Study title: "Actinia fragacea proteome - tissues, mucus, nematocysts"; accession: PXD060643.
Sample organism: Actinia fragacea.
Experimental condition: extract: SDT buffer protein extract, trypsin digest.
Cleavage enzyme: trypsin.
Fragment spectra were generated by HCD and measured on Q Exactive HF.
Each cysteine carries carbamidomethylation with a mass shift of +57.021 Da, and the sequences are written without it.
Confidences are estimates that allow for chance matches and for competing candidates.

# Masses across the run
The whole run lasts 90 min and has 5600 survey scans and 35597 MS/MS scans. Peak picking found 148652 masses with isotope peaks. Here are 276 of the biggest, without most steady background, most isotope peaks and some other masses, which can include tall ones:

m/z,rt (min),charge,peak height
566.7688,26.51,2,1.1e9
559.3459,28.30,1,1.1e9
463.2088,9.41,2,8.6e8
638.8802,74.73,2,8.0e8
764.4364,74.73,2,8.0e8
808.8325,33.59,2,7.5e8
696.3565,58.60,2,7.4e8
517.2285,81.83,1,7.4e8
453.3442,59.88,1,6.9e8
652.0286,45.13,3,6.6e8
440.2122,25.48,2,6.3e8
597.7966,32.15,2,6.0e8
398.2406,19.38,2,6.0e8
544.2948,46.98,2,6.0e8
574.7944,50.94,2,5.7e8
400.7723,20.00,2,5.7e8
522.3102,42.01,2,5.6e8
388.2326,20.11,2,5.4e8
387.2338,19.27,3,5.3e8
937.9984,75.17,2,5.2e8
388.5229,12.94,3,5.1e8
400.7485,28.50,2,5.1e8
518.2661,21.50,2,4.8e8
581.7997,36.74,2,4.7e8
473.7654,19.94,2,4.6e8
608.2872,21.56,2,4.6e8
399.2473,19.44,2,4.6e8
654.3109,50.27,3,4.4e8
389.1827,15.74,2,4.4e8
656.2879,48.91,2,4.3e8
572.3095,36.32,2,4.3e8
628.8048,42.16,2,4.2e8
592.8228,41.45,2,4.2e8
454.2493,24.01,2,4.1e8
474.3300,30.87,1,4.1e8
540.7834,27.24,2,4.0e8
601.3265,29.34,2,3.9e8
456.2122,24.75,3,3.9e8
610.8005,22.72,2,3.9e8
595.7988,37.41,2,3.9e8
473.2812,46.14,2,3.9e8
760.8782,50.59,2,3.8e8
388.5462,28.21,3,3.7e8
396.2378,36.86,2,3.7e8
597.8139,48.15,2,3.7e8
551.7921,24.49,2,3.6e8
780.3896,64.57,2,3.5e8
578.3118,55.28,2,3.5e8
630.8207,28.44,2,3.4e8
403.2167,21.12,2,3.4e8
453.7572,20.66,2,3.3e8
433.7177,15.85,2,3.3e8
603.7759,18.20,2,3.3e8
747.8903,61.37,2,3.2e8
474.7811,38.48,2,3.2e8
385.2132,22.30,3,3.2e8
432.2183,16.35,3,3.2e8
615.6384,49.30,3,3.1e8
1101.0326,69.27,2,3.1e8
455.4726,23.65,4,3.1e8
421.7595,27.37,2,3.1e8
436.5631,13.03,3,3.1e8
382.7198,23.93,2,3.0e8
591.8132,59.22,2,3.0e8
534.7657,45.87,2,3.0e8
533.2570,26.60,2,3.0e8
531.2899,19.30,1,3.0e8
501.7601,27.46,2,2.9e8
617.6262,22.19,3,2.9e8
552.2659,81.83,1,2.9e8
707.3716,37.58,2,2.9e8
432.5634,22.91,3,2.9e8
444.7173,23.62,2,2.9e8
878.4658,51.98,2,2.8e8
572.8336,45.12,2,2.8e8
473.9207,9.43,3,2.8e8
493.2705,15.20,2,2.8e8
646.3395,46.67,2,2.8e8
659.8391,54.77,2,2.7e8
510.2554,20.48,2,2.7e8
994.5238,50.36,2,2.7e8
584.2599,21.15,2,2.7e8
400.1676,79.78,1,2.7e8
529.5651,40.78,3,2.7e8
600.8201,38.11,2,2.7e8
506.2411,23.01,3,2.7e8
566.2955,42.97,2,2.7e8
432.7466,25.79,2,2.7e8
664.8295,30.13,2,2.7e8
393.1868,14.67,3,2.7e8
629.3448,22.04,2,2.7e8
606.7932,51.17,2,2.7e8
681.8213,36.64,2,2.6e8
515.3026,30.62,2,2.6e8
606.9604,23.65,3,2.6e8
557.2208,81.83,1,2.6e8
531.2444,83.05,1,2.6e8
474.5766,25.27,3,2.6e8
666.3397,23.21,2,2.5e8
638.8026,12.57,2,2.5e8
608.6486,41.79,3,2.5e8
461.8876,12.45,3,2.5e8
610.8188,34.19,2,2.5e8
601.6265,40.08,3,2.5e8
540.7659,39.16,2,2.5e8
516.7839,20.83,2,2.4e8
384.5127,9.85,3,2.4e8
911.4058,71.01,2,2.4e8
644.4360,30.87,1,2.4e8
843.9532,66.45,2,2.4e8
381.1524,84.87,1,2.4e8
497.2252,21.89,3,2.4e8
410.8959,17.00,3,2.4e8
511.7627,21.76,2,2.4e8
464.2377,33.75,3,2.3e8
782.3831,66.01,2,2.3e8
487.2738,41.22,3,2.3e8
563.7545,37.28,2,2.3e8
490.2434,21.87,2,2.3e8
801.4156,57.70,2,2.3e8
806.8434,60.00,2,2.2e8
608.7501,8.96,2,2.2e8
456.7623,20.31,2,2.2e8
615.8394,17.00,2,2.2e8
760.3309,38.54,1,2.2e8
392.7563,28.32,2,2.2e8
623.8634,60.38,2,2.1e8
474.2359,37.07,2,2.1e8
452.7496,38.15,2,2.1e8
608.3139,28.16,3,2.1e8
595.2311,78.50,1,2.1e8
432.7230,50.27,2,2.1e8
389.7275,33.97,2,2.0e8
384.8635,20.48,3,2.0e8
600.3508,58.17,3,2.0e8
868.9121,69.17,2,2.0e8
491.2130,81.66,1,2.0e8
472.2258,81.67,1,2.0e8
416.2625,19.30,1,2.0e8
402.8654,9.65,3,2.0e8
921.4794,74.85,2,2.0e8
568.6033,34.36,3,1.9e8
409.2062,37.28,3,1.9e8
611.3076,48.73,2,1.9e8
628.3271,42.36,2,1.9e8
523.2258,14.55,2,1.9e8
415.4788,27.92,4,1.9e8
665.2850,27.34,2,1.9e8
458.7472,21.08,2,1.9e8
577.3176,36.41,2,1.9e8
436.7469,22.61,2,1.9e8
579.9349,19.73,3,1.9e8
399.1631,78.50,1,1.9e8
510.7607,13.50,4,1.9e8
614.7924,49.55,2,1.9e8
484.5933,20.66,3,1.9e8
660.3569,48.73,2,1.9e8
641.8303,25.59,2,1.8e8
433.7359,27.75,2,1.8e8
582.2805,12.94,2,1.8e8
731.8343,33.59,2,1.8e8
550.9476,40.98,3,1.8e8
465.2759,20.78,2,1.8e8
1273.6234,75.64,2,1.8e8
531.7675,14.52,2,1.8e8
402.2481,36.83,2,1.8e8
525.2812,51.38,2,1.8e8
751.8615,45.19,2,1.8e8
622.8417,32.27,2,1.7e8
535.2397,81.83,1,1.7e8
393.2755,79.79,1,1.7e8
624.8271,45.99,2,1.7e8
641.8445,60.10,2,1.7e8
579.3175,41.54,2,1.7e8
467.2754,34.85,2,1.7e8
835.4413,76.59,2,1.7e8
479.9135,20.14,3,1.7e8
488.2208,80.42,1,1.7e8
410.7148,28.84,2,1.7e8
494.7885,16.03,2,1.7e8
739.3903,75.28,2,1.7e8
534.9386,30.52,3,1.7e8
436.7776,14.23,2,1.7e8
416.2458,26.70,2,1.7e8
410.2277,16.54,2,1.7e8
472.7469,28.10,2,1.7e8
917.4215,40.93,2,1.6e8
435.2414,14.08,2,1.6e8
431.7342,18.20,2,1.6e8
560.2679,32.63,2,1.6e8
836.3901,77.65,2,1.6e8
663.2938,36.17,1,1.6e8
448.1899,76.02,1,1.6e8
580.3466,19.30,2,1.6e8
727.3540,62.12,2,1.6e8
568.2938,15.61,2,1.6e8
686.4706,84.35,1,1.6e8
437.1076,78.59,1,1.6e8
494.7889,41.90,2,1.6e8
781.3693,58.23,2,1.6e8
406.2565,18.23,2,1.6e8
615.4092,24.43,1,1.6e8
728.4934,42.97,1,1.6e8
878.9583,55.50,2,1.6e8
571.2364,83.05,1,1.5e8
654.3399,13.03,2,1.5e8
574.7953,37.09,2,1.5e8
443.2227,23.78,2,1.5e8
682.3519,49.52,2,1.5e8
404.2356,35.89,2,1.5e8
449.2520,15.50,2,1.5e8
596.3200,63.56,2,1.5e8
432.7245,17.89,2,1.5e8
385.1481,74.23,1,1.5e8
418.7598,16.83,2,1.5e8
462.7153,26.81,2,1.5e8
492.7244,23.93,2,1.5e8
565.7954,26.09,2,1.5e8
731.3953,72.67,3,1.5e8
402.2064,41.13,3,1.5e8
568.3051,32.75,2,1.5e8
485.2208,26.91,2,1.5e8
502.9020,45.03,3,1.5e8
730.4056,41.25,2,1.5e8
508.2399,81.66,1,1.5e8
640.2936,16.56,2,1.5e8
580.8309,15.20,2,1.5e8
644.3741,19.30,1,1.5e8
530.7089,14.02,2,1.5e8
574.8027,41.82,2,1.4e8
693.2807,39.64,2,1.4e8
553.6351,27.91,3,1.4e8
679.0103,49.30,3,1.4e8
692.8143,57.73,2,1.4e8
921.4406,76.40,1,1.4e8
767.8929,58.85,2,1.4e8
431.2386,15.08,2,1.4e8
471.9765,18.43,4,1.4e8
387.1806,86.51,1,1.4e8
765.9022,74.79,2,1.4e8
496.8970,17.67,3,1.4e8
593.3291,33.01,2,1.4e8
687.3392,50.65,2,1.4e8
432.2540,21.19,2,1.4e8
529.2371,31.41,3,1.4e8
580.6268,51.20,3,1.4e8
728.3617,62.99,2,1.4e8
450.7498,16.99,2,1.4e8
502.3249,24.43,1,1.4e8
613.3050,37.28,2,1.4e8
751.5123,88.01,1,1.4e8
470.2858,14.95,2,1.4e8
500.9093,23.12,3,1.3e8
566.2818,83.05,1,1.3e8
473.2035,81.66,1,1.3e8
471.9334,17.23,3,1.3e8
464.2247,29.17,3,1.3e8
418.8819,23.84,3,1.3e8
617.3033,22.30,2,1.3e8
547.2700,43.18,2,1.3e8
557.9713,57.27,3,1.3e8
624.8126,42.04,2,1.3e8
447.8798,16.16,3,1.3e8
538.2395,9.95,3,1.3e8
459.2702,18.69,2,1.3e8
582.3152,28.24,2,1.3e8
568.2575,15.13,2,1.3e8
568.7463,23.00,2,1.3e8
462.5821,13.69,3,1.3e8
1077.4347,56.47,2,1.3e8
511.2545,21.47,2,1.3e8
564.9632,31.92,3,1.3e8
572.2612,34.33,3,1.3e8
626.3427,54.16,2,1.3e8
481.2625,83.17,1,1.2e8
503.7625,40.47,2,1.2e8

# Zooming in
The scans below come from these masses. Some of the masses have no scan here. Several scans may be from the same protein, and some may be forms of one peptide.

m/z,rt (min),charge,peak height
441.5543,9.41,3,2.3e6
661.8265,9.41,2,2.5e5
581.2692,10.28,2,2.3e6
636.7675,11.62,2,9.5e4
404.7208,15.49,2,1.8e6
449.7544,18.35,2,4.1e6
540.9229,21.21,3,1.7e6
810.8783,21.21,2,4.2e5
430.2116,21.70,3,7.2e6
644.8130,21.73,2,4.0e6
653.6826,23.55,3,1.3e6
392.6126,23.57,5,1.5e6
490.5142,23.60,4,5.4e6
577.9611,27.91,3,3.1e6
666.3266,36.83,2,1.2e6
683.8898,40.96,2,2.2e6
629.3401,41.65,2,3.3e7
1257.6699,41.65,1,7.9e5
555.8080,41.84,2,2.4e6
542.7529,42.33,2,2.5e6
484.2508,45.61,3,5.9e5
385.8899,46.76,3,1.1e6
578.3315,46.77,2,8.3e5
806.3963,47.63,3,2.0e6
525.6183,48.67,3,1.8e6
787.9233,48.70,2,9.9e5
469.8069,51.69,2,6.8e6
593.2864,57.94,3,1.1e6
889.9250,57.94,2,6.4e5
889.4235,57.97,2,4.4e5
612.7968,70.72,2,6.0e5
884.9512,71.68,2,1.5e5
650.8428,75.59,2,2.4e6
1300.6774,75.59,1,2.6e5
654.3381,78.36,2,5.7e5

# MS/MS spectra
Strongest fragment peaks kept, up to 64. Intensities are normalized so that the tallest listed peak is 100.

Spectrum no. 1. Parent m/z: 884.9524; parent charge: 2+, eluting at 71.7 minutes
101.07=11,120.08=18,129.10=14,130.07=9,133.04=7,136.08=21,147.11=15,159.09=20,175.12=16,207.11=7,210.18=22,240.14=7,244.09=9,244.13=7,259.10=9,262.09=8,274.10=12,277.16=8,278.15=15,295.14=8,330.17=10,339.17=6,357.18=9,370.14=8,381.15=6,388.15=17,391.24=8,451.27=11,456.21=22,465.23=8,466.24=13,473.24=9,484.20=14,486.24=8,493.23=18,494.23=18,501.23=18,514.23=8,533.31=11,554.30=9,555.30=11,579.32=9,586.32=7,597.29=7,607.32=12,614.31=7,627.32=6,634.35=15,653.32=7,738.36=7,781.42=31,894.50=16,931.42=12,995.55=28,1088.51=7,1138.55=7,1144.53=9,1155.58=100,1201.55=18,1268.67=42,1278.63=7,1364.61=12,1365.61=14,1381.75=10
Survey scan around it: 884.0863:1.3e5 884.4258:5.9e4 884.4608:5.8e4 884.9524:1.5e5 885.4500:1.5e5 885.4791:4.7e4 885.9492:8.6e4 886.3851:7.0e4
Fragment matches:
* 175.12 = y1 +R
* 533.31 = y5
* 634.35 = y6 +T
* 781.42 = y7 +F
* 894.50 = y8 +I
* 995.55 = y9 +T
* 1155.58 = y10 +C
* 1268.67 = y11 +I
* 1381.75 = y12 +L
* 259.10 = b3 +SGN
* 388.15 = b4 +E
* 501.23 = b5 +L
* 614.31 = b6 +I
* 1138.55 = y10-NH3
* 370.14 = b4-H2O
* 484.20 = b5-NH3
* 597.29 = b6-NH3
* 473.24 = a5
* 586.32 = a6
* 244.09 = internal NE
* 262.09 = internal CT
* 339.17 = internal NEL-H2O
* 357.18 = internal NEL
* 120.08 = immonium F
* 133.04 = immonium C(cam)
Proposed sequence: SGNELICTIFTGSITR
Match probability: 99%
Protein: non-specific serine/threonine protein kinase (LOC116290229, A0A6P8HBT0, Actinia tenebrosa)

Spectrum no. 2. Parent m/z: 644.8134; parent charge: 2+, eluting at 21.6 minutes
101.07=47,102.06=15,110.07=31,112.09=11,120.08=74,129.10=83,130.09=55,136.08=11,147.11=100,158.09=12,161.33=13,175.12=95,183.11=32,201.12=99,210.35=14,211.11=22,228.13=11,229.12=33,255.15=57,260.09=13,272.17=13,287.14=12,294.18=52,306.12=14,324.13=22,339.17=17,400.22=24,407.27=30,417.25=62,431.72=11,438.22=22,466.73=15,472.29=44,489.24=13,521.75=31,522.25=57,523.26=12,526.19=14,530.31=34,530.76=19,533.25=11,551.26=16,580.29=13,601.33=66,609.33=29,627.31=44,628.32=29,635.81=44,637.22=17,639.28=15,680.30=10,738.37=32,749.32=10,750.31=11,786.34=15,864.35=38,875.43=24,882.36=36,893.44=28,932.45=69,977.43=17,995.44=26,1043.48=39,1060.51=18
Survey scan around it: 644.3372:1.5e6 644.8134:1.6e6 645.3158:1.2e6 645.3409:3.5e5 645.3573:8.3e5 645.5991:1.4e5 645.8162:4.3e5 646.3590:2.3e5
Fragment matches:
* 147.11 = y1 +K
* 294.18 = y2 +F
* 407.27 = y3 +L
* 609.33 = y5 +SD
* 738.37 = y6 +E
* 875.43 = y7 +H
* 438.22 = y7^2
* 932.45 = y8 +G
* 466.73 = y8^2
* 1060.51 = y9 +Q
* 530.76 = y9^2
* 580.29 = y10^2 +V
* 229.12 = b2 +EV
* 551.26 = b5 +QGH
* 680.30 = b6 +E
* 882.36 = b8 +SD
* 995.44 = b9 +L
* 129.10 = y1-H2O
* 130.09 = y1-NH3
* 1043.48 = y9-NH3
* 521.75 = y9-H2O^2
* 522.25 = y9-NH3^2
* 211.11 = b2-H2O
* 339.17 = b3-H2O
* 533.25 = b5-H2O
* 749.32 = b7-H2O
* 750.31 = b7-NH3
* 864.35 = b8-H2O
* 977.43 = b9-H2O
* 102.06 = a1
* 201.12 = a2
* 523.26 = a5
* 635.81 = p-H2O^2
* 228.13 = internal VQ
* 306.12 = internal GHE-H2O
* 324.13 = internal GHE
* 101.07 = immonium Q
* 110.07 = immonium H
* 120.08 = immonium F
Proposed sequence: EVQGHESDLFK
Match probability: 99%
Protein: Gelsolin-like protein 1 isoform X1 (LOC116300252, A0A6P8IE70, Actinia tenebrosa)

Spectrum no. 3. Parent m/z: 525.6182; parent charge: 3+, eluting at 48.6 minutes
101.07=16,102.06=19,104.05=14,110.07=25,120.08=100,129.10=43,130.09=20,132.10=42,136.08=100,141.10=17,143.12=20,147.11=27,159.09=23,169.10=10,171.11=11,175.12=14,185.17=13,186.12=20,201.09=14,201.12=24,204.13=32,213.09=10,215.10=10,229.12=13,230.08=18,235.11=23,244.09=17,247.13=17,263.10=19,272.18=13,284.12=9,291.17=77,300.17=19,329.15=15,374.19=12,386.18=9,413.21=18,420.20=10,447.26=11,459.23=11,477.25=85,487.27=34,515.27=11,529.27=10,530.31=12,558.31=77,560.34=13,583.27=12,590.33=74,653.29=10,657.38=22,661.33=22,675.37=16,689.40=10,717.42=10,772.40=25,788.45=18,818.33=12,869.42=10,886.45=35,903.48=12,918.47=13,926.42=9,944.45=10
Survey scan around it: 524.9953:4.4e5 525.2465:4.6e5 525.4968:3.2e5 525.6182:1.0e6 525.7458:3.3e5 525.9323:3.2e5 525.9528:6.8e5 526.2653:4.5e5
Fragment matches:
* 147.11 = y1 +K
* 204.13 = y2 +G
* 291.17 = y3 +S
* 477.25 = y4 +W
* 590.33 = y5 +L
* 689.40 = y6 +V
* 918.47 = y8 +DN
* 186.12 = b2 +KG
* 374.19 = b4 +GM
* 487.27 = b5 +I
* 558.31 = b6 +A
* 657.38 = b7 +V
* 772.40 = b8 +D
* 886.45 = b9 +N
* 129.10 = y1-H2O
* 130.09 = y1-NH3
* 459.23 = y4-H2O
* 169.10 = b2-NH3
* 869.42 = b9-NH3
* 530.31 = a6
* 143.12 = internal AV-CO
* 171.11 = internal AV
* 215.10 = internal VD
* 230.08 = internal DN
* 272.18 = internal LW-CO
* 300.17 = internal LW
* 329.15 = internal VDN
* 104.05 = immonium M
* 159.09 = immonium W
Proposed sequence: KGGMIAVDNVLWSGK
Match probability: 99%
Protein: Probable caffeoyl-CoA O-methyltransferase 1 (LOC116287643, A0A6P8H3R2, Actinia tenebrosa)

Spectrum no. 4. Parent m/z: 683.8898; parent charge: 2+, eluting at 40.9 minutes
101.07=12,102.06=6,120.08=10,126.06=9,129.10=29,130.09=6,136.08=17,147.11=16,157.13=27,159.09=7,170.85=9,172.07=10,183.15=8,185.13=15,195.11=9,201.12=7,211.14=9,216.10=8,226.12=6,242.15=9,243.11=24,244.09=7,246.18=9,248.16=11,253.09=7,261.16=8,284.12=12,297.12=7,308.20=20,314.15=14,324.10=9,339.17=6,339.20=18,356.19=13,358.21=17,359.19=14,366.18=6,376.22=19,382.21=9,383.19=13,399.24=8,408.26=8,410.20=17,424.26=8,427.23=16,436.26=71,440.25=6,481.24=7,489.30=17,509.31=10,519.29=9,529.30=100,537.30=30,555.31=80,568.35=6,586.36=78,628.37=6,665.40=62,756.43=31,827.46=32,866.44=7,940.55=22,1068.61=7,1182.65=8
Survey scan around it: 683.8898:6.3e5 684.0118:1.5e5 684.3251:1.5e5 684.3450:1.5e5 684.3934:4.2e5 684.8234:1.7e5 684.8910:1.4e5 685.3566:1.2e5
Fragment matches:
* 147.11 = y1 +K
* 246.18 = y2 +V
* 529.30 = y5 +PGE
* 628.37 = y6 +V
* 756.43 = y8 +AG
* 827.46 = y9 +A
* 940.55 = y10 +L
* 1068.61 = y12 +GA
* 1182.65 = y13 +N
* 185.13 = b2 +AI
* 356.19 = b4 +NG
* 427.23 = b5 +A
* 129.10 = y1-H2O
* 130.09 = y1-NH3
* 339.17 = b4-NH3
* 410.20 = b5-NH3
* 157.13 = a2
* 399.24 = a5
* 242.15 = internal GAL
* 243.11 = internal NGA
* 284.12 = internal PGE
* 383.19 = internal VPGE
* 102.06 = immonium E
Proposed sequence: AINGALAAGVPGEVK
Match probability: 99%
Protein: Glutathione hydrolase 1 proenzyme-like (LOC116304789, A0A6P8ITA0, Actinia tenebrosa)

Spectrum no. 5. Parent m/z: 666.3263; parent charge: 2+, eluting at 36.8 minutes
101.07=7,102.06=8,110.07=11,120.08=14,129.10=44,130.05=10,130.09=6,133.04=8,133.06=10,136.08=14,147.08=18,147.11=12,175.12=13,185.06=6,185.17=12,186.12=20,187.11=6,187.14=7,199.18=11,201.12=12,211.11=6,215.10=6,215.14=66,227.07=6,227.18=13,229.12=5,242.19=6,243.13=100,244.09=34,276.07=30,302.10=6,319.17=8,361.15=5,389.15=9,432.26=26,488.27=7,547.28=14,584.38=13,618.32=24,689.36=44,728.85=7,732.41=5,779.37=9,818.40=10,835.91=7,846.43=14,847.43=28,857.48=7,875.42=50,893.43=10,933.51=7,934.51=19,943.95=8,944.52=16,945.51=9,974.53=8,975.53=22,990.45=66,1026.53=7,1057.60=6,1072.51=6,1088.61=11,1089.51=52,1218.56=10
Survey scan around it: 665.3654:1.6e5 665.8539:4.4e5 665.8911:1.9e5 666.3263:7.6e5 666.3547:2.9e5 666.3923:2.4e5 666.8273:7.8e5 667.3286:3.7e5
Fragment matches:
* 175.12 = y1 +R
* 319.17 = y3 +SG
* 432.26 = y4 +L
* 547.28 = y5 +D
* 618.32 = y6 +A
* 689.36 = y7 +A
* 818.40 = y8 +E
* 875.42 = y9 +G
* 990.45 = y10 +D
* 1089.51 = y11 +V
* 1218.56 = y12 +E
* 243.13 = b2 +IE
* 215.14 = a2
* 187.11 = internal VD-CO
* 201.12 = internal LS
* 211.11 = internal EV-H2O
* 215.10 = internal VD
* 229.12 = internal EV
* 302.10 = internal DGE
* 102.06 = immonium E
Proposed sequence: IEVDGEAADLSGR
Match probability: 99%
Protein: Caldesmon-like isoform X1 (LOC116296751, A0A6P8I7L5, Actinia tenebrosa)

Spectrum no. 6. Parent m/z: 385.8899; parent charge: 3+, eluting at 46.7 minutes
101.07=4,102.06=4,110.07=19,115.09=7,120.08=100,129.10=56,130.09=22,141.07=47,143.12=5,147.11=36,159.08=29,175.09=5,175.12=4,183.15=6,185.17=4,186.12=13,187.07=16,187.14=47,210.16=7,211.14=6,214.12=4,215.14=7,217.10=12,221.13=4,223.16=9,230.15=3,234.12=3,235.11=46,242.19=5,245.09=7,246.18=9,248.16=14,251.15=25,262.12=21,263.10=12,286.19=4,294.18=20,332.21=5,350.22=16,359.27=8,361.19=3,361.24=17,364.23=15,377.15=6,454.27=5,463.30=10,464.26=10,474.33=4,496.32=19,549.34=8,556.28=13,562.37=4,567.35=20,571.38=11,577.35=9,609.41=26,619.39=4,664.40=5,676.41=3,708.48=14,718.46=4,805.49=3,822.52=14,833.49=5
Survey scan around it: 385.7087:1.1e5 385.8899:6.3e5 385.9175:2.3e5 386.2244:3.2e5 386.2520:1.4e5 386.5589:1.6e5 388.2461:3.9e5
Fragment matches:
* 147.11 = y1 +K
* 246.18 = y2 +V
* 359.27 = y3 +I
* 496.32 = y4 +H
* 609.41 = y5 +L
* 708.48 = y6 +V
* 822.52 = y7 +N
* 187.07 = b2 +AD
* 129.10 = y1-H2O
* 130.09 = y1-NH3
* 805.49 = y7-NH3
* 159.08 = a2
* 350.22 = internal VLH
* 361.19 = internal FNV
* 364.23 = internal LHI
* 377.15 = internal DFN
* 463.30 = internal VLHI
* 464.26 = internal NVLH
* 110.07 = immonium H
* 120.08 = immonium F
Proposed sequence: ADFNVLHIVK
Match probability: 99%
Protein: Allene oxide synthase-lipoxygenase protein-like (LOC116307613, A0A6P8J1I0, Actinia tenebrosa)

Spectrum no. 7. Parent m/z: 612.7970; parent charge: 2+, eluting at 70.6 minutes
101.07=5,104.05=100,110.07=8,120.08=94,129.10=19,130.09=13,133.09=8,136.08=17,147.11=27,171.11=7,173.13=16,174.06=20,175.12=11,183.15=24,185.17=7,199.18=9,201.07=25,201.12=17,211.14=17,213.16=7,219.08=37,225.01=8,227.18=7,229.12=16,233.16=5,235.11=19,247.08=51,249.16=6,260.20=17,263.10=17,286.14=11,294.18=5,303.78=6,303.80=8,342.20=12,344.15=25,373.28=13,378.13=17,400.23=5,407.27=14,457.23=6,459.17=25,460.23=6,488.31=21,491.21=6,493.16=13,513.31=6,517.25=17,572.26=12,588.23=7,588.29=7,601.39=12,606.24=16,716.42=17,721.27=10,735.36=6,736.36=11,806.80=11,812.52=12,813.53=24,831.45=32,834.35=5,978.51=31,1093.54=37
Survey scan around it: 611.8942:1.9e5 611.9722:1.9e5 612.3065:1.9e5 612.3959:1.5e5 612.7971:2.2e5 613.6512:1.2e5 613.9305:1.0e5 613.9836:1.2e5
Fragment matches:
* 147.11 = y1 +K
* 260.20 = y2 +L
* 373.28 = y3 +L
* 488.31 = y4 +D
* 601.39 = y5 +I
* 716.42 = y6 +D
* 831.45 = y7 +D
* 978.51 = y8 +F
* 1093.54 = y9 +D
* 247.08 = b2 +MD
* 129.10 = y1-H2O
* 130.09 = y1-NH3
* 219.08 = a2
* 199.18 = internal LL-CO
* 227.18 = internal LL
* 235.11 = internal DF-CO
* 263.10 = internal DF
* 342.20 = internal IDL
* 344.15 = internal DDI
* 378.13 = internal DFD
* 457.23 = internal DIDL
* 459.17 = internal DDID
* 491.21 = internal FDDI
* 493.16 = internal DFDD
* 104.05 = immonium M
* 120.08 = immonium F
Proposed sequence: MDFDDIDLLK
Match probability: 99%
Protein: Allene oxide synthase-lipoxygenase protein-like (LOC116307613, A0A6P8J1I0, Actinia tenebrosa)
Probable co-eluting peptide: VEWQDNTILFAGGMPR (3+, m/z 611.97): y1 175.12, b2 229.12, y4 460.23, y5 517.25, y6 588.29, y7 735.36

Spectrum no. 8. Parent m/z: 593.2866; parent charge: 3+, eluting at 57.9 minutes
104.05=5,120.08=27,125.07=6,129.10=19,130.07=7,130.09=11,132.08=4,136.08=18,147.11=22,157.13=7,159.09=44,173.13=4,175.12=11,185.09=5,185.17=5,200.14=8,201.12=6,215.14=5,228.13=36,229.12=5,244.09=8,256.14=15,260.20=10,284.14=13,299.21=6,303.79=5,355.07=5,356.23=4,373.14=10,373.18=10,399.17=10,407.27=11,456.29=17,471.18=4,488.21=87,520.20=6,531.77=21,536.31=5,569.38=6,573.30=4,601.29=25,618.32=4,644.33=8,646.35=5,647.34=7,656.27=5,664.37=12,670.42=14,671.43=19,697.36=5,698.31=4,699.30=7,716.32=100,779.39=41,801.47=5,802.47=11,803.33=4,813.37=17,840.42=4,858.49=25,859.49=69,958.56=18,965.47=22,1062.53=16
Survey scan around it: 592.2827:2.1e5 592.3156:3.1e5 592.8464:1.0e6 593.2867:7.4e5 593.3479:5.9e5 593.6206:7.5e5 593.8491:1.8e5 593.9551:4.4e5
Fragment matches:
* 147.11 = y1 +K
* 260.20 = y2 +L
* 407.27 = y3 +F
* 536.31 = y4 +E
* 664.37 = y5 +Q
* 779.39 = y6 +D
* 965.47 = y7 +W
* 1062.53 = y8 +P
* 531.77 = y8^2
* 373.18 = b3 +RTD
* 488.21 = b4 +D
* 601.29 = b5 +I
* 716.32 = b6 +D
* 813.37 = b7 +P
* 129.10 = y1-H2O
* 130.09 = y1-NH3
* 646.35 = y5-H2O
* 647.34 = y5-NH3
* 471.18 = b4-NH3
* 698.31 = b6-H2O
* 699.30 = b6-NH3
* 573.30 = a5
* 201.12 = internal DI-CO
* 229.12 = internal DI
* 244.09 = internal DQ
* 256.14 = internal PW-CO
* 284.14 = internal PW
* 373.14 = internal DQE
* 399.17 = internal DPW
* 520.20 = internal DQEF
* 656.27 = internal PWDQE
* 803.33 = internal PWDQEF
* 120.08 = immonium F
* 159.09 = immonium W
Proposed sequence: RTDDIDPWDQEFLK
Match probability: 99%
Protein: S-phase kinase-associated protein 1 (LOC116297636, A0A6P8I1V0, Actinia tenebrosa)

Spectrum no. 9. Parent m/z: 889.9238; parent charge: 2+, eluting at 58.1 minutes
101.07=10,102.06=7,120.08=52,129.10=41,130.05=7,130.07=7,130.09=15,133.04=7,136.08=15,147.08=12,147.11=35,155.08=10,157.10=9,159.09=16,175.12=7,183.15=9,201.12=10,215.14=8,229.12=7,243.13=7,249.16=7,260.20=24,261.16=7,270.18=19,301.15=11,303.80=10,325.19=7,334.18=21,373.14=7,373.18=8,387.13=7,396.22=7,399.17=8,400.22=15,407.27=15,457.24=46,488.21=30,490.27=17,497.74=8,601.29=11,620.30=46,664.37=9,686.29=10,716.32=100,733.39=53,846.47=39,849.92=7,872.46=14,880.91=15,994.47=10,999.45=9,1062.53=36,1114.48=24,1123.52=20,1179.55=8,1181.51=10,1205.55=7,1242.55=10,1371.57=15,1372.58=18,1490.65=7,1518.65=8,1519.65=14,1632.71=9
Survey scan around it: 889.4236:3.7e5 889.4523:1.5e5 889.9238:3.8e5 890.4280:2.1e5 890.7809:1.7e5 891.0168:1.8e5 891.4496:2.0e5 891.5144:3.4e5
Fragment matches:
* 147.11 = y1 +K
* 260.20 = y2 +L
* 407.27 = y3 +F
* 664.37 = y5 +QE
* 1062.53 = y8 +PWD
* 373.18 = b3 +RTD
* 488.21 = b4 +D
* 601.29 = b5 +I
* 716.32 = b6 +D
* 999.45 = b8 +PW
* 1114.48 = b9 +D
* 1242.55 = b10 +Q
* 1371.57 = b11 +E
* 686.29 = b11^2
* 1518.65 = b12 +F
* 129.10 = y1-H2O
* 130.09 = y1-NH3
* 1490.65 = a12
* 880.91 = p-NH3^2
* 201.12 = internal DI-CO
* 229.12 = internal DI
* 261.16 = internal FL
* 373.14 = internal DQE
* 399.17 = internal DPW
* 101.07 = immonium Q
* 102.06 = immonium E
* 120.08 = immonium F
* 159.09 = immonium W
* 1372.58 = b11+i
* 1519.65 = b12+i
Proposed sequence: RTDDIDPWDQEFLK with an M+1 precursor
Match probability: 99%
Protein: S-phase kinase-associated protein 1 (LOC116297636, A0A6P8I1V0, Actinia tenebrosa)

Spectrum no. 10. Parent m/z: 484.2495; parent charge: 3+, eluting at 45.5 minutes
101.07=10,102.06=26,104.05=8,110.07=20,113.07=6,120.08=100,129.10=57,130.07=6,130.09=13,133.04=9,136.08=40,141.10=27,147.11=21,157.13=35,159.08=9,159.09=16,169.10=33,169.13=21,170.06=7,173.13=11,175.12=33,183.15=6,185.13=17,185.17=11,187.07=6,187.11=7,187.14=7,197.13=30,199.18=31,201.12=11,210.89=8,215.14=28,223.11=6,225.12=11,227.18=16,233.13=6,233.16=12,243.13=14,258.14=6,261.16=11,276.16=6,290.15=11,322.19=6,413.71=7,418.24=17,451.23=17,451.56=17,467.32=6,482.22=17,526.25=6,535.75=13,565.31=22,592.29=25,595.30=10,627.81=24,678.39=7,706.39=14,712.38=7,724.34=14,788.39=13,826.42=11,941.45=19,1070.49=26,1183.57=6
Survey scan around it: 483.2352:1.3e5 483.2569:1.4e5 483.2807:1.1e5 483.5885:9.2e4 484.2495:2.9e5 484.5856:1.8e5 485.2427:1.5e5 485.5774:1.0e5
Fragment matches:
* 175.12 = y1 +R
* 290.15 = y2 +D
* 418.24 = y3 +K
* 565.31 = y4 +F
* 712.38 = y5 +F
* 826.42 = y6 +N
* 413.71 = y6^2
* 941.45 = y7 +D
* 1070.49 = y8 +E
* 535.75 = y8^2
* 1183.57 = y9 +I
* 592.29 = y9^2
* 627.81 = y10^2 +A
* 451.23 = y11^3 +P
* 197.13 = b2 +VP
* 169.13 = a2
* 526.25 = internal PAIED
* 102.06 = immonium E
* 120.08 = immonium F
* 451.56 = y11^3+i
Proposed sequence: VPAIEDNFFKDR
Match probability: 99%
Protein: Allene oxide synthase-lipoxygenase protein-like (LOC116307613, A0A6P8J1I0, Actinia tenebrosa)

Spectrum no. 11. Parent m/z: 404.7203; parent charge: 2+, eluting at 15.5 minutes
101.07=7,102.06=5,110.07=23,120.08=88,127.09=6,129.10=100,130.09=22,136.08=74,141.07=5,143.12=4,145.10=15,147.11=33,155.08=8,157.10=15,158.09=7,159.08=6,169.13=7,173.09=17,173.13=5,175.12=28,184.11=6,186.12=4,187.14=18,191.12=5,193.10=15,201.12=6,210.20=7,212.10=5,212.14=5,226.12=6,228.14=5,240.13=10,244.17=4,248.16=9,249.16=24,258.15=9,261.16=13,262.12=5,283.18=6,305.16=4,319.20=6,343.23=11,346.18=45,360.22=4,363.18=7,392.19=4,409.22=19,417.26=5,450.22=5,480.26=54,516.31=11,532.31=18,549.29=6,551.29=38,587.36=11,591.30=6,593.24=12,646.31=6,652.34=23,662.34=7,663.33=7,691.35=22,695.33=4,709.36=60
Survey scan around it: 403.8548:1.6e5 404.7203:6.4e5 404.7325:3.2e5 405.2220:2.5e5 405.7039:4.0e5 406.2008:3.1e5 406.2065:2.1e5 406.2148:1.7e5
Fragment matches:
* 175.12 = y1 +R
* 409.22 = y3 +SF
* 480.26 = y4 +A
* 551.29 = y5 +A
* 652.34 = y6 +T
* 709.36 = y7 +G
* 157.10 = b2 +VG
* 258.15 = b3 +T
* 158.09 = y1-NH3
* 305.16 = y2-NH3
* 392.19 = y3-NH3
* 691.35 = y7-H2O
* 346.18 = y7-H2O^2
* 240.13 = b3-H2O
* 129.10 = a2
* 141.07 = internal GT-H2O
* 145.10 = internal TA-CO
* 155.08 = internal TA-H2O
* 159.08 = internal GT
* 173.09 = internal TA
* 120.08 = immonium F
Proposed sequence: VGTAASFR
Match probability: 99%
Protein: Caldesmon-like isoform X1 (LOC116296751, A0A6P8I7L5, Actinia tenebrosa)

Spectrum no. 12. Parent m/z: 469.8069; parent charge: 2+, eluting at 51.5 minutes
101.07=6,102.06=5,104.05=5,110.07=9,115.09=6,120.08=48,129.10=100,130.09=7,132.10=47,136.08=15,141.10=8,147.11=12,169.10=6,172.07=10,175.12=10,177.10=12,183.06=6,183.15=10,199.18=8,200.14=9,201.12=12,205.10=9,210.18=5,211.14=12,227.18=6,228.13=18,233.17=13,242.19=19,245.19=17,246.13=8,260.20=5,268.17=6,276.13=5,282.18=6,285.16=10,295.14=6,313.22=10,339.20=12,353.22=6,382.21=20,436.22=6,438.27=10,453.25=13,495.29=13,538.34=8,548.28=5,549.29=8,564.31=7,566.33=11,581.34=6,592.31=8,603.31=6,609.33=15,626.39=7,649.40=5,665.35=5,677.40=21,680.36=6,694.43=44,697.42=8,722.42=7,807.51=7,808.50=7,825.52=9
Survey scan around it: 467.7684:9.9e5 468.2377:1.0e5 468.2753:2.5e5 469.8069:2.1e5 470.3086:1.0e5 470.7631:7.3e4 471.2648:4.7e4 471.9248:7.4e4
Fragment matches: -
Proposed sequence: none found

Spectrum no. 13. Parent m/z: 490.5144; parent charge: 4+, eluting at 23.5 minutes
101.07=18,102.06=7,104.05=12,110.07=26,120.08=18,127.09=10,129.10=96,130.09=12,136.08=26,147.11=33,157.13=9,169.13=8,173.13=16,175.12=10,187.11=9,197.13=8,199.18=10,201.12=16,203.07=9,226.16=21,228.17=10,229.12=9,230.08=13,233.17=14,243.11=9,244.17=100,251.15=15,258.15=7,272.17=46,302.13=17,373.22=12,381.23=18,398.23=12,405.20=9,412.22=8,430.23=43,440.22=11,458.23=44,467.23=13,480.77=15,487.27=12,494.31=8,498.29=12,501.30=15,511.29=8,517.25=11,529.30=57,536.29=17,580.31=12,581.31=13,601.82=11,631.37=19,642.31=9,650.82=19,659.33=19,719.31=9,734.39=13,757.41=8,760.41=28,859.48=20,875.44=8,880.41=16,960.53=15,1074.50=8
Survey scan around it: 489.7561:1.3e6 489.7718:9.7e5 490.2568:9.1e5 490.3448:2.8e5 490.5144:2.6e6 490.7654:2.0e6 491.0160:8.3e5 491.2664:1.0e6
Fragment matches:
* 147.11 = y1 +K
* 244.17 = y2 +P
* 381.23 = y3 +H
* 494.31 = y4 +L
* 631.37 = y5 +H
* 760.41 = y6 +E
* 859.48 = y7 +V
* 960.53 = y8 +T
* 480.77 = y8^2
* 601.82 = y10^2 +NQ
* 659.33 = y11^2 +D
* 228.17 = b2 +VK
* 430.23 = b4 +SD
* 529.30 = b5 +V
* 757.41 = b7 +LD
* 129.10 = y1-H2O
* 130.09 = y1-NH3
* 226.16 = y2-H2O
* 536.29 = y9-NH3^2
* 650.82 = y11-NH3^2
* 412.22 = b4-H2O
* 511.29 = b5-H2O
* 501.30 = a5
* 173.13 = internal TV-CO
* 201.12 = internal TV
* 203.07 = internal SD
* 229.12 = internal LD
* 230.08 = internal DN
* 243.11 = internal NQ
* 302.13 = internal SDV
* 458.23 = internal QTVE
* 467.23 = internal TVEH
* 517.25 = internal EHLH
* 101.07 = immonium Q
* 102.06 = immonium E
* 110.07 = immonium H
Proposed sequence: VKSDVLDNQTVEHLHPK
Match probability: 99%
Protein: Gelsolin-like protein 1 isoform X1 (LOC116300252, A0A6P8IE70, Actinia tenebrosa)

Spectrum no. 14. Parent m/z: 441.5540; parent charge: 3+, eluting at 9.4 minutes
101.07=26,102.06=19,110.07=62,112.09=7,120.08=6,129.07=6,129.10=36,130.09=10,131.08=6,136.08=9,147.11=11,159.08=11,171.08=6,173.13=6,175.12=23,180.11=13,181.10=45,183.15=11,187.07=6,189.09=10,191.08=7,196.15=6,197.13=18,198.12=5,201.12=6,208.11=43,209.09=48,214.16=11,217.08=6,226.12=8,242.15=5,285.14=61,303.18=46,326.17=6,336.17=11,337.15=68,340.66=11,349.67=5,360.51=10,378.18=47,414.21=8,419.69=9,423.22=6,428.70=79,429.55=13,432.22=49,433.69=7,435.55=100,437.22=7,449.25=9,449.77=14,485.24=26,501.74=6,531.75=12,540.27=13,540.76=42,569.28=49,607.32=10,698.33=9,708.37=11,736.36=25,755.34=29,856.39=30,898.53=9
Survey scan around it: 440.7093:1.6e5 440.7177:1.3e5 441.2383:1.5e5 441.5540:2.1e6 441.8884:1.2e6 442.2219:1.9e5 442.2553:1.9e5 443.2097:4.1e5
Fragment matches:
* 175.12 = y1 +R
* 303.18 = y2 +Q
* 432.22 = y3 +E
* 569.28 = y4 +H
* 285.14 = y4^2
* 698.33 = y5 +E
* 349.67 = y5^2
* 755.34 = y6 +G
* 378.18 = y6^2
* 856.39 = y7 +T
* 428.70 = y7^2
* 485.24 = y8^2 +L
* 226.12 = b2 +QP
* 414.21 = y3-H2O
* 340.66 = y5-H2O^2
* 419.69 = y7-H2O^2
* 540.27 = y9-H2O^2
* 540.76 = y9-NH3^2
* 208.11 = b2-H2O
* 209.09 = b2-NH3
* 336.17 = b3-H2O
* 337.15 = b3-NH3
* 449.25 = b4-H2O
* 607.32 = b6-H2O
* 736.36 = b7-H2O
* 437.22 = b8-H2O^2
* 501.74 = b9-H2O^2
* 101.07 = a1
* 198.12 = a2
* 435.55 = p-H2O^3
* 131.08 = internal TG-CO
* 159.08 = internal TG
* 187.07 = internal GE
* 214.16 = internal QL-CO
* 242.15 = internal QL
* 102.06 = immonium E
* 110.07 = immonium H
* 112.09 = immonium R-NH3
Proposed sequence: QPQLTGEHEQR
Match probability: 99%
Protein: Uncharacterized protein LOC116301201 isoform X1 (LOC116301201, A0A6P8IGX7, Actinia tenebrosa)

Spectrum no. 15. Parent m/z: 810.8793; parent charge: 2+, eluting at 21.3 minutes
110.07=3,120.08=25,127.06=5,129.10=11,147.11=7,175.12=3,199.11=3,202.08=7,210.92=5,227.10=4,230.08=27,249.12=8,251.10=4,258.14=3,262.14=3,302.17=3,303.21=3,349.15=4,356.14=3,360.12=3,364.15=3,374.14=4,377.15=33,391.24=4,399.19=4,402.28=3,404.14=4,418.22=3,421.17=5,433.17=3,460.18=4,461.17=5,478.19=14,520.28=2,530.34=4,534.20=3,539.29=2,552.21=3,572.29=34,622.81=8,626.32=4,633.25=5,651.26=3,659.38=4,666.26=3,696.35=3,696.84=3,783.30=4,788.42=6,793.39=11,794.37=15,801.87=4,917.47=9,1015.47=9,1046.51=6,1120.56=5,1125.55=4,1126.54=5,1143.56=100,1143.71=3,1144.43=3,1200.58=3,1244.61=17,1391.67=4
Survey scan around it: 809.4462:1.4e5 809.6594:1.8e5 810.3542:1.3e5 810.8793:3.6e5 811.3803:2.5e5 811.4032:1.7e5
Fragment matches:
* 147.11 = y1 +K
* 303.21 = y2 +R
* 402.28 = y3 +V
* 530.34 = y4 +Q
* 659.38 = y5 +E
* 788.42 = y6 +E
* 917.47 = y7 +E
* 1046.51 = y8 +E
* 1143.56 = y9 +P
* 572.29 = y9^2
* 1244.61 = y10 +T
* 622.81 = y10^2
* 1391.67 = y11 +F
* 696.35 = y11^2
* 230.08 = b2 +ND
* 377.15 = b3 +F
* 478.19 = b4 +T
* 129.10 = y1-H2O
* 1125.55 = y9-H2O
* 1126.54 = y9-NH3
* 360.12 = b3-NH3
* 460.18 = b4-H2O
* 461.17 = b4-NH3
* 202.08 = a2
* 349.15 = a3
* 801.87 = p-H2O^2
* 199.11 = internal TP
* 227.10 = internal PE
* 249.12 = internal FT
* 356.14 = internal PEE
* 364.15 = internal DFT
* 120.08 = immonium F
* 696.84 = y11^2+i
Proposed sequence: NDFTPEEEEQVRK
Match probability: 99%
Protein: S-phase kinase-associated protein 1 (LOC116297636, A0A6P8I1V0, Actinia tenebrosa)

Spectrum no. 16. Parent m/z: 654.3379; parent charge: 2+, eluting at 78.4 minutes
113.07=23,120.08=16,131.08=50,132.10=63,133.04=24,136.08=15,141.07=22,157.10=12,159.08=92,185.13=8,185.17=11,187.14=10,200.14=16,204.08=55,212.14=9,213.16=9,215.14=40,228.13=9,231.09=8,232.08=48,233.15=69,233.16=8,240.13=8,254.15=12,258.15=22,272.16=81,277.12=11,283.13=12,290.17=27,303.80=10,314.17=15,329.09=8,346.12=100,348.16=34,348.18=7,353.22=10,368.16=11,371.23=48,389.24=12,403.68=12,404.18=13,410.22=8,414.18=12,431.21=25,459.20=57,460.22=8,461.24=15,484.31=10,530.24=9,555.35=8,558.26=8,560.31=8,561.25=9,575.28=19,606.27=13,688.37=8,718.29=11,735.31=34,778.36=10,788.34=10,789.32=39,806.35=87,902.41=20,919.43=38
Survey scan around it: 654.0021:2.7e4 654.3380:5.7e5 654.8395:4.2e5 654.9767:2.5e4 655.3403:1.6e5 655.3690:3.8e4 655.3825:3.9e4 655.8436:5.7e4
Fragment matches: -
Proposed sequence: no reliable match

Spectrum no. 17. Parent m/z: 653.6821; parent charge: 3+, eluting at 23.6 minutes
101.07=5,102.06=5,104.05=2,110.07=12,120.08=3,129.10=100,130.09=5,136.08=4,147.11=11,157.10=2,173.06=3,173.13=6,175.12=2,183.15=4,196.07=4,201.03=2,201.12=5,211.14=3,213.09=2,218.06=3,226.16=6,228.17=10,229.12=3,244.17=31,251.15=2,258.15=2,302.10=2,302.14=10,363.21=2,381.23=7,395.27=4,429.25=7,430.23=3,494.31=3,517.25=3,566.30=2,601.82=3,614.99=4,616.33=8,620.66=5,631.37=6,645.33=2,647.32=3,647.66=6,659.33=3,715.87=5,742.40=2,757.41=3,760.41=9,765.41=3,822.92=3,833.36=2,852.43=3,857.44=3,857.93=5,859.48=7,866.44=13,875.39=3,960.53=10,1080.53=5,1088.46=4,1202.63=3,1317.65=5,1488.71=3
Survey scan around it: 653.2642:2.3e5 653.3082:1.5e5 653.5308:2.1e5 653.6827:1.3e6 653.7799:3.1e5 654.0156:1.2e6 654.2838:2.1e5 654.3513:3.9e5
The same neutral mass as scan 13, at another charge and at about the same time. The peaks in common include that scan's y3, y4, y5, y6, y7, y8, y10^2 and y11^2.
Fragment matches:
* 147.11 = y1 +K
* 244.17 = y2 +P
* 381.23 = y3 +H
* 494.31 = y4 +L
* 631.37 = y5 +H
* 760.41 = y6 +E
* 859.48 = y7 +V
* 960.53 = y8 +T
* 1202.63 = y10 +NQ
* 601.82 = y10^2
* 1317.65 = y11 +D
* 659.33 = y11^2
* 715.87 = y12^2 +L
* 765.41 = y13^2 +V
* 822.92 = y14^2 +D
* 866.44 = y15^2 +S
* 620.66 = y16^3 +K
* 228.17 = b2 +VK
* 430.23 = b4 +SD
* 757.41 = b7 +VLD
* 129.10 = y1-H2O
* 130.09 = y1-NH3
* 226.16 = y2-H2O
* 363.21 = y3-H2O
* 742.40 = y6-H2O
* 857.44 = y15-H2O^2
* 857.93 = y15-NH3^2
* 211.14 = b2-NH3
* 173.13 = internal TV-CO
* 201.12 = internal TV
* 229.12 = internal LD
* 251.15 = internal HL
* 302.14 = internal SDV
* 517.25 = internal EHLH
* 101.07 = immonium Q
* 102.06 = immonium E
* 110.07 = immonium H
Proposed sequence: VKSDVLDNQTVEHLHPK
Match probability: 99%
Protein: Gelsolin-like protein 1 isoform X1 (LOC116300252, A0A6P8IE70, Actinia tenebrosa)

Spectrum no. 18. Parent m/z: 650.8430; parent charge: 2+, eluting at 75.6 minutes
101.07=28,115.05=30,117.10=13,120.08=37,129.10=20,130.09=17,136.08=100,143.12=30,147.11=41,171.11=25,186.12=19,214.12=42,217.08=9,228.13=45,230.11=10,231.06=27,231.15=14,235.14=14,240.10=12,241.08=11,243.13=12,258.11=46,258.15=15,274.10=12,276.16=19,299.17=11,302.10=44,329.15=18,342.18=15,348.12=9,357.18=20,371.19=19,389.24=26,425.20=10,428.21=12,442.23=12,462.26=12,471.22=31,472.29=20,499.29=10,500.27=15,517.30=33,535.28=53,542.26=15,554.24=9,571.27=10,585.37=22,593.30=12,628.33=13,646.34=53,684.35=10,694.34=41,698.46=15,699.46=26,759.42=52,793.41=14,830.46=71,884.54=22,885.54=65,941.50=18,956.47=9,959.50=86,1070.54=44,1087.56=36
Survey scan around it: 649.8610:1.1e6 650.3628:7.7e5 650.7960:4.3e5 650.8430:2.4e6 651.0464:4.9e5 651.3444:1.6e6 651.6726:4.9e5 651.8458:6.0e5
Fragment matches:
* 147.11 = y1 +K
* 276.16 = y2 +E
* 389.24 = y3 +L
* 517.30 = y4 +Q
* 646.34 = y5 +E
* 759.42 = y6 +L
* 830.46 = y7 +A
* 959.50 = y8 +E
* 1087.56 = y9 +Q
* 115.05 = b1 +[Carbamyl]-A
* 214.12 = b2 +V
* 342.18 = b3 +Q
* 471.22 = b4 +E
* 542.26 = b5 +A
* 129.10 = y1-H2O
* 130.09 = y1-NH3
* 258.15 = y2-H2O
* 499.29 = y4-H2O
* 500.27 = y4-NH3
* 628.33 = y5-H2O
* 941.50 = y8-H2O
* 1070.54 = y9-NH3
* 535.28 = y9-H2O^2
* 186.12 = a2
* 228.13 = internal VQ
* 230.11 = internal QE-CO
* 240.10 = internal QE-H2O
* 243.13 = internal LE
* 258.11 = internal QE
* 329.15 = internal QEA
* 357.18 = internal VQE
* 371.19 = internal LEQ
* 428.21 = internal VQEA
* 442.23 = internal QEAL
* 101.07 = immonium Q
Proposed sequence: [Carbamyl]-AVQEALEQLEK
Match probability: 90%
Protein: Uncharacterized protein LOC116300735 (LOC116300735, A0A6P8IFK0, Actinia tenebrosa)

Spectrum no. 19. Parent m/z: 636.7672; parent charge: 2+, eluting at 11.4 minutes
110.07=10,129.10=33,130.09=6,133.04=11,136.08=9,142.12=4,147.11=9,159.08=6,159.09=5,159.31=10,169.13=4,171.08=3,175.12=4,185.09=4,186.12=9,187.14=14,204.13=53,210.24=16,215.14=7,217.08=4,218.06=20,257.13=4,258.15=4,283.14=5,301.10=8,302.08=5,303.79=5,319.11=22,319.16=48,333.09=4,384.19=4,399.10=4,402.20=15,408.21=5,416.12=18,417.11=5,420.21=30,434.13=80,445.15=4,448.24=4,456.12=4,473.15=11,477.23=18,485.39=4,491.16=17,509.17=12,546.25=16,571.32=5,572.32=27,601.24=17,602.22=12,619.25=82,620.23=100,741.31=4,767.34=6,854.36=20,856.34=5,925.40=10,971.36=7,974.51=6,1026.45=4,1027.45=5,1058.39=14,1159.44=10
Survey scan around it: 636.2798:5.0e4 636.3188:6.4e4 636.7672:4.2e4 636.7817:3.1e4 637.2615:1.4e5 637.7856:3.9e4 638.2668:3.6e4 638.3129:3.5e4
Fragment matches:
* 147.11 = y1 +K
* 408.21 = y4 +SSS
* 741.31 = y7 +SDM
* 856.34 = y8 +D
* 971.36 = y9 +D
* 1058.39 = y10 +S
* 1159.44 = y11 +T
* 215.14 = b2 +IT
* 619.25 = b6
* 129.10 = y1-H2O
* 130.09 = y1-NH3
* 187.14 = a2
Proposed sequence: ITSDDSDMSSSK
Match probability: 99%
Protein: Caldesmon-like isoform X1 (LOC116296751, A0A6P8I7L5, Actinia tenebrosa)

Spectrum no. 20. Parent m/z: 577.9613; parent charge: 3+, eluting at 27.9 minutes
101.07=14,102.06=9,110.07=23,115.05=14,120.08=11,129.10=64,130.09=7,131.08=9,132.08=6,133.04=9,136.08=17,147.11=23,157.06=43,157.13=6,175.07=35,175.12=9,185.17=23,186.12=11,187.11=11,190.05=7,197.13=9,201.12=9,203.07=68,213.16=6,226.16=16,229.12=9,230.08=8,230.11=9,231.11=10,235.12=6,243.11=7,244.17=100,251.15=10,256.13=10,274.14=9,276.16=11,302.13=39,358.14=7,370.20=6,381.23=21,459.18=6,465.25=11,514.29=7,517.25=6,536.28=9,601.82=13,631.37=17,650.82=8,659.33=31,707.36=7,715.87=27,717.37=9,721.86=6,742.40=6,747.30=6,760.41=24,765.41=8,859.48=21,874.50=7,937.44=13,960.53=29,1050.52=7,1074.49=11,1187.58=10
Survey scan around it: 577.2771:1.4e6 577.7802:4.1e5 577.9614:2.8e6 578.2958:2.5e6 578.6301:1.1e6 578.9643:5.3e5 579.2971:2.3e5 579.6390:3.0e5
Compared with scan 17, the neutral mass is about 227.16 Da lighter. The peaks in common include that scan's y5, y6, y7, y8, y10^2, y11^2, y12^2 and y13^2. Shifted by that mass: scan 17's b4 to 203.07 (b2 here).
Fragment matches:
* 147.11 = y1 +K
* 244.17 = y2 +P
* 381.23 = y3 +H
* 631.37 = y5 +HL
* 760.41 = y6 +E
* 859.48 = y7 +V
* 960.53 = y8 +T
* 601.82 = y10^2 +NQ
* 659.33 = y11^2 +D
* 715.87 = y12^2 +L
* 765.41 = y13^2 +V
* 203.07 = b2 +SD
* 302.13 = b3 +V
* 129.10 = y1-H2O
* 130.09 = y1-NH3
* 226.16 = y2-H2O
* 742.40 = y6-H2O
* 536.28 = y9-NH3^2
* 650.82 = y11-NH3^2
* 707.36 = y12-NH3^2
* 175.07 = a2
* 274.14 = a3
* 185.17 = internal VL-CO
* 201.12 = internal TV
* 213.16 = internal VL
* 229.12 = internal LD
* 230.08 = internal DN
* 230.11 = internal QT
* 235.12 = internal HP
* 243.11 = internal NQ
* 251.15 = internal HL
* 358.14 = internal DNQ
* 459.18 = internal DNQT
* 517.25 = internal EHLH
* 101.07 = immonium Q
* 102.06 = immonium E
* 110.07 = immonium H
Proposed sequence: SDVLDNQTVEHLHPK
Match probability: 99%
Protein: Gelsolin-like protein 1 isoform X1 (LOC116300252, A0A6P8IE70, Actinia tenebrosa)

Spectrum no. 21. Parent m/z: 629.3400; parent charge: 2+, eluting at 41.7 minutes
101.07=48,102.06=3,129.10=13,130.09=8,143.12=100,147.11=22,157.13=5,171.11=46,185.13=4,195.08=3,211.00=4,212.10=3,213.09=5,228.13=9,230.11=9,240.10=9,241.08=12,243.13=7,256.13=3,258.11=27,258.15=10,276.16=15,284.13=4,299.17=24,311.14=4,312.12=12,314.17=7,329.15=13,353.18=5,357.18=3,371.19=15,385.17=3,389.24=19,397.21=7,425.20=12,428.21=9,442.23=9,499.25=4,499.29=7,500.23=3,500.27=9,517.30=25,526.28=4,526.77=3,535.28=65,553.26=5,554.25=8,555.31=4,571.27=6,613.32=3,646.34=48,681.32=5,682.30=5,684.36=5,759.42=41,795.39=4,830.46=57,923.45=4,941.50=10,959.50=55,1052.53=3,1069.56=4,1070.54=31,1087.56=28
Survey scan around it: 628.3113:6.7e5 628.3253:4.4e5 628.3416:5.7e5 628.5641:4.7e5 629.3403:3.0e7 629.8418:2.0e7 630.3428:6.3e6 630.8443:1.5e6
Relative to scan 18, the neutral mass is about 43.01 Da lighter. Recurring here: scan 18's y2, y3, y4, y5, y6, y7, y8 and y9. Moved by the same mass: scan 18's b2 to 171.11, b3 to 299.17, b4 to 428.21, b5 to 499.25.
Fragment matches:
* 147.11 = y1 +K
* 276.16 = y2 +E
* 389.24 = y3 +L
* 517.30 = y4 +Q
* 646.34 = y5 +E
* 759.42 = y6 +L
* 830.46 = y7 +A
* 959.50 = y8 +E
* 1087.56 = y9 +Q
* 171.11 = b2 +AV
* 299.17 = b3 +Q
* 428.21 = b4 +E
* 499.25 = b5 +A
* 129.10 = y1-H2O
* 130.09 = y1-NH3
* 258.15 = y2-H2O
* 499.29 = y4-H2O
* 500.27 = y4-NH3
* 941.50 = y8-H2O
* 1069.56 = y9-H2O
* 1070.54 = y9-NH3
* 535.28 = y9-H2O^2
* 143.12 = a2
* 157.13 = internal AL-CO
* 185.13 = internal AL
* 228.13 = internal VQ
* 230.11 = internal QE-CO
* 240.10 = internal QE-H2O
* 243.13 = internal LE
* 258.11 = internal QE
* 311.14 = internal QEA-H2O
* 314.17 = internal EAL
* 329.15 = internal QEA
* 353.18 = internal LEQ-H2O
* 357.18 = internal VQE
* 371.19 = internal LEQ
* 442.23 = internal QEAL
* 500.23 = internal EQLE
* 101.07 = immonium Q
* 102.06 = immonium E
Proposed sequence: AVQEALEQLEK
Match probability: 99%
Protein: Uncharacterized protein LOC116300735 (LOC116300735, A0A6P8IFK0, Actinia tenebrosa)

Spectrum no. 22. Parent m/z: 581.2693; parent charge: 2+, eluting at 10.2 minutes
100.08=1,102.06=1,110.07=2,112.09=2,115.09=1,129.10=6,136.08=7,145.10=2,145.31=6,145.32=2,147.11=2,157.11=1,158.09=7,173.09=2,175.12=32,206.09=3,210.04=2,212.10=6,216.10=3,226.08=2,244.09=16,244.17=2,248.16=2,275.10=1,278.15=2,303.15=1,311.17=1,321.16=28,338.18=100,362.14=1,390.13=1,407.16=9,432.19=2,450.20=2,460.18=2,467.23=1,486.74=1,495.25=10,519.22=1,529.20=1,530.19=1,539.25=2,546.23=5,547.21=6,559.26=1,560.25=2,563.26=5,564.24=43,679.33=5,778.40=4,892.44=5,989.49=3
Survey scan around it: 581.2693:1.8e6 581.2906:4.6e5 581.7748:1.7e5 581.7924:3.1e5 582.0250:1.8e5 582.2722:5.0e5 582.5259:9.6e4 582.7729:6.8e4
Fragment matches: -
Proposed sequence: unassigned

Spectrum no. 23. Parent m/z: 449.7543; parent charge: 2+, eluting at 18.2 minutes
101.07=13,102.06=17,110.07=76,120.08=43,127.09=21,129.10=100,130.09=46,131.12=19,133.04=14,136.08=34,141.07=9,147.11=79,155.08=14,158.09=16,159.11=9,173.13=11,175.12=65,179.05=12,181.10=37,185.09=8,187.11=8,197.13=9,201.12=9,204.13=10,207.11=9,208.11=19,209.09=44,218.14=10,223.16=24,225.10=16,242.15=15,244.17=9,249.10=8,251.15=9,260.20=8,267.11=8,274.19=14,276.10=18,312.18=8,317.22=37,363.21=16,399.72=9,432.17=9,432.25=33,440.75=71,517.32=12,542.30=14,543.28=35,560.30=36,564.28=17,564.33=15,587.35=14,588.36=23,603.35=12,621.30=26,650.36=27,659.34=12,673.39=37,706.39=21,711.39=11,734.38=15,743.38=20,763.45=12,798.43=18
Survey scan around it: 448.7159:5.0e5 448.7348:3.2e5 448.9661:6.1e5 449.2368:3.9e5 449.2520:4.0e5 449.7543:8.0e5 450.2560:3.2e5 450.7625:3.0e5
Fragment matches:
* 147.11 = y1 +K
* 260.20 = y2 +L
* 317.22 = y3 +G
* 432.25 = y4 +D
* 560.30 = y5 +Q
* 673.39 = y6 +I
* 129.10 = y1-H2O
* 130.09 = y1-NH3
* 542.30 = y5-H2O
* 543.28 = y5-NH3
* 208.11 = b2-H2O
* 209.09 = b2-NH3
* 564.28 = b5-H2O
* 621.30 = b6-H2O
* 734.38 = b7-H2O
* 101.07 = a1
* 440.75 = p-H2O^2
Proposed sequence: QPIQDGLK
Match probability: 99%
Protein: Glutathione hydrolase 1 proenzyme-like (LOC116304789, A0A6P8ITA0, Actinia tenebrosa)

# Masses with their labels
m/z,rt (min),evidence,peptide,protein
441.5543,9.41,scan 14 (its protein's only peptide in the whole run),QPQLTGEHEQR,Uncharacterized protein LOC116301201 isoform X1 (A0A6P8IGX7) (rests on one peptide)
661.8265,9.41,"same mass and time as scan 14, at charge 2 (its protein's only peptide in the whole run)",QPQLTGEHEQR,Uncharacterized protein LOC116301201 isoform X1 (A0A6P8IGX7) (rests on one peptide)
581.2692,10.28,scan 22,no label,-
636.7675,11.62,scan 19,ITSDDSDMSSSK,Caldesmon-like isoform X1 (A0A6P8I7L5)
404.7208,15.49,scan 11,VGTAASFR,Caldesmon-like isoform X1 (A0A6P8I7L5)
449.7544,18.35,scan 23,QPIQDGLK,Glutathione hydrolase 1 proenzyme-like (A0A6P8ITA0)
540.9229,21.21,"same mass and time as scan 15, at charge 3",NDFTPEEEEQVRK,S-phase kinase-associated protein 1 (A0A6P8I1V0)
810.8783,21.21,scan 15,NDFTPEEEEQVRK,S-phase kinase-associated protein 1 (A0A6P8I1V0)
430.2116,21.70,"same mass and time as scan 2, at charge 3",EVQGHESDLFK,Gelsolin-like protein 1 isoform X1 (A0A6P8IE70)
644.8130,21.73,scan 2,EVQGHESDLFK,Gelsolin-like protein 1 isoform X1 (A0A6P8IE70)
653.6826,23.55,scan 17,VKSDVLDNQTVEHLHPK,Gelsolin-like protein 1 isoform X1 (A0A6P8IE70)
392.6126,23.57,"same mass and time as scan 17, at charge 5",VKSDVLDNQTVEHLHPK,Gelsolin-like protein 1 isoform X1 (A0A6P8IE70)
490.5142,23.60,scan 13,VKSDVLDNQTVEHLHPK,Gelsolin-like protein 1 isoform X1 (A0A6P8IE70)
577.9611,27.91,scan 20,SDVLDNQTVEHLHPK,Gelsolin-like protein 1 isoform X1 (A0A6P8IE70)
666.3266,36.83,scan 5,IEVDGEAADLSGR,Caldesmon-like isoform X1 (A0A6P8I7L5)
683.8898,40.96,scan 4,AINGALAAGVPGEVK,Glutathione hydrolase 1 proenzyme-like (A0A6P8ITA0)
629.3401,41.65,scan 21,AVQEALEQLEK,Uncharacterized protein LOC116300735 (A0A6P8IFK0)
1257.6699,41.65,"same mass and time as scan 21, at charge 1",AVQEALEQLEK,Uncharacterized protein LOC116300735 (A0A6P8IFK0)
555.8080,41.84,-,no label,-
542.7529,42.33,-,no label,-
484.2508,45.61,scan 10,VPAIEDNFFKDR,Allene oxide synthase-lipoxygenase protein-like (A0A6P8J1I0)
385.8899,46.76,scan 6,ADFNVLHIVK,Allene oxide synthase-lipoxygenase protein-like (A0A6P8J1I0)
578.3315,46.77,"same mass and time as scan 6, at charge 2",ADFNVLHIVK,Allene oxide synthase-lipoxygenase protein-like (A0A6P8J1I0)
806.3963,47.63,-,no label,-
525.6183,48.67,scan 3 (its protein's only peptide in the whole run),KGGMIAVDNVLWSGK,Probable caffeoyl-CoA O-methyltransferase 1 (A0A6P8H3R2) (rests on one peptide)
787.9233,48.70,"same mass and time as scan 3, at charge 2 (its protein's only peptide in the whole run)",KGGMIAVDNVLWSGK,Probable caffeoyl-CoA O-methyltransferase 1 (A0A6P8H3R2) (rests on one peptide)
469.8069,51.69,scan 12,no label,-
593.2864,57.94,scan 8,RTDDIDPWDQEFLK,S-phase kinase-associated protein 1 (A0A6P8I1V0)
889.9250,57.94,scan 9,RTDDIDPWDQEFLK with an M+1 precursor,S-phase kinase-associated protein 1 (A0A6P8I1V0)
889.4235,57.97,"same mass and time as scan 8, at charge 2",RTDDIDPWDQEFLK,S-phase kinase-associated protein 1 (A0A6P8I1V0)
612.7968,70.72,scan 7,MDFDDIDLLK,Allene oxide synthase-lipoxygenase protein-like (A0A6P8J1I0)
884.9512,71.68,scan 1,SGNELICTIFTGSITR,non-specific serine/threonine protein kinase (A0A6P8HBT0)
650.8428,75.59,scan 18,[Carbamyl]-AVQEALEQLEK,Uncharacterized protein LOC116300735 (A0A6P8IFK0)
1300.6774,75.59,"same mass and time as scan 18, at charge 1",[Carbamyl]-AVQEALEQLEK,Uncharacterized protein LOC116300735 (A0A6P8IFK0)
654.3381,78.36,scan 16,no label,-

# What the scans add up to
- Scans 2, 13, 17 and 20: 3 peptides of Gelsolin-like protein 1 isoform X1 (LOC116300252, A0A6P8IE70, Actinia tenebrosa). These scans cover residues 130-140 and 236-252 of its 369 residues.
- Scans 4 and 23: 2 peptides of Glutathione hydrolase 1 proenzyme-like (LOC116304789, A0A6P8ITA0, Actinia tenebrosa). These scans cover residues 140-154 and 539-546 of its 586 residues.
- Scans 5, 11 and 19: 3 peptides of Caldesmon-like isoform X1 (LOC116296751, A0A6P8I7L5, Actinia tenebrosa). These scans cover residues 132-139, 192-204 and 677-688 of its 956 residues.
- Scans 6, 7 and 10: 3 peptides of Allene oxide synthase-lipoxygenase protein-like (LOC116307613, A0A6P8J1I0, Actinia tenebrosa). These scans cover residues 234-245, 394-403 and 480-489 of its 710 residues.
- Scans 8, 9 and 15: 2 peptides of S-phase kinase-associated protein 1 (LOC116297636, A0A6P8I1V0, Actinia tenebrosa). These scans cover residues 80-93 and 142-154 of its 162 residues.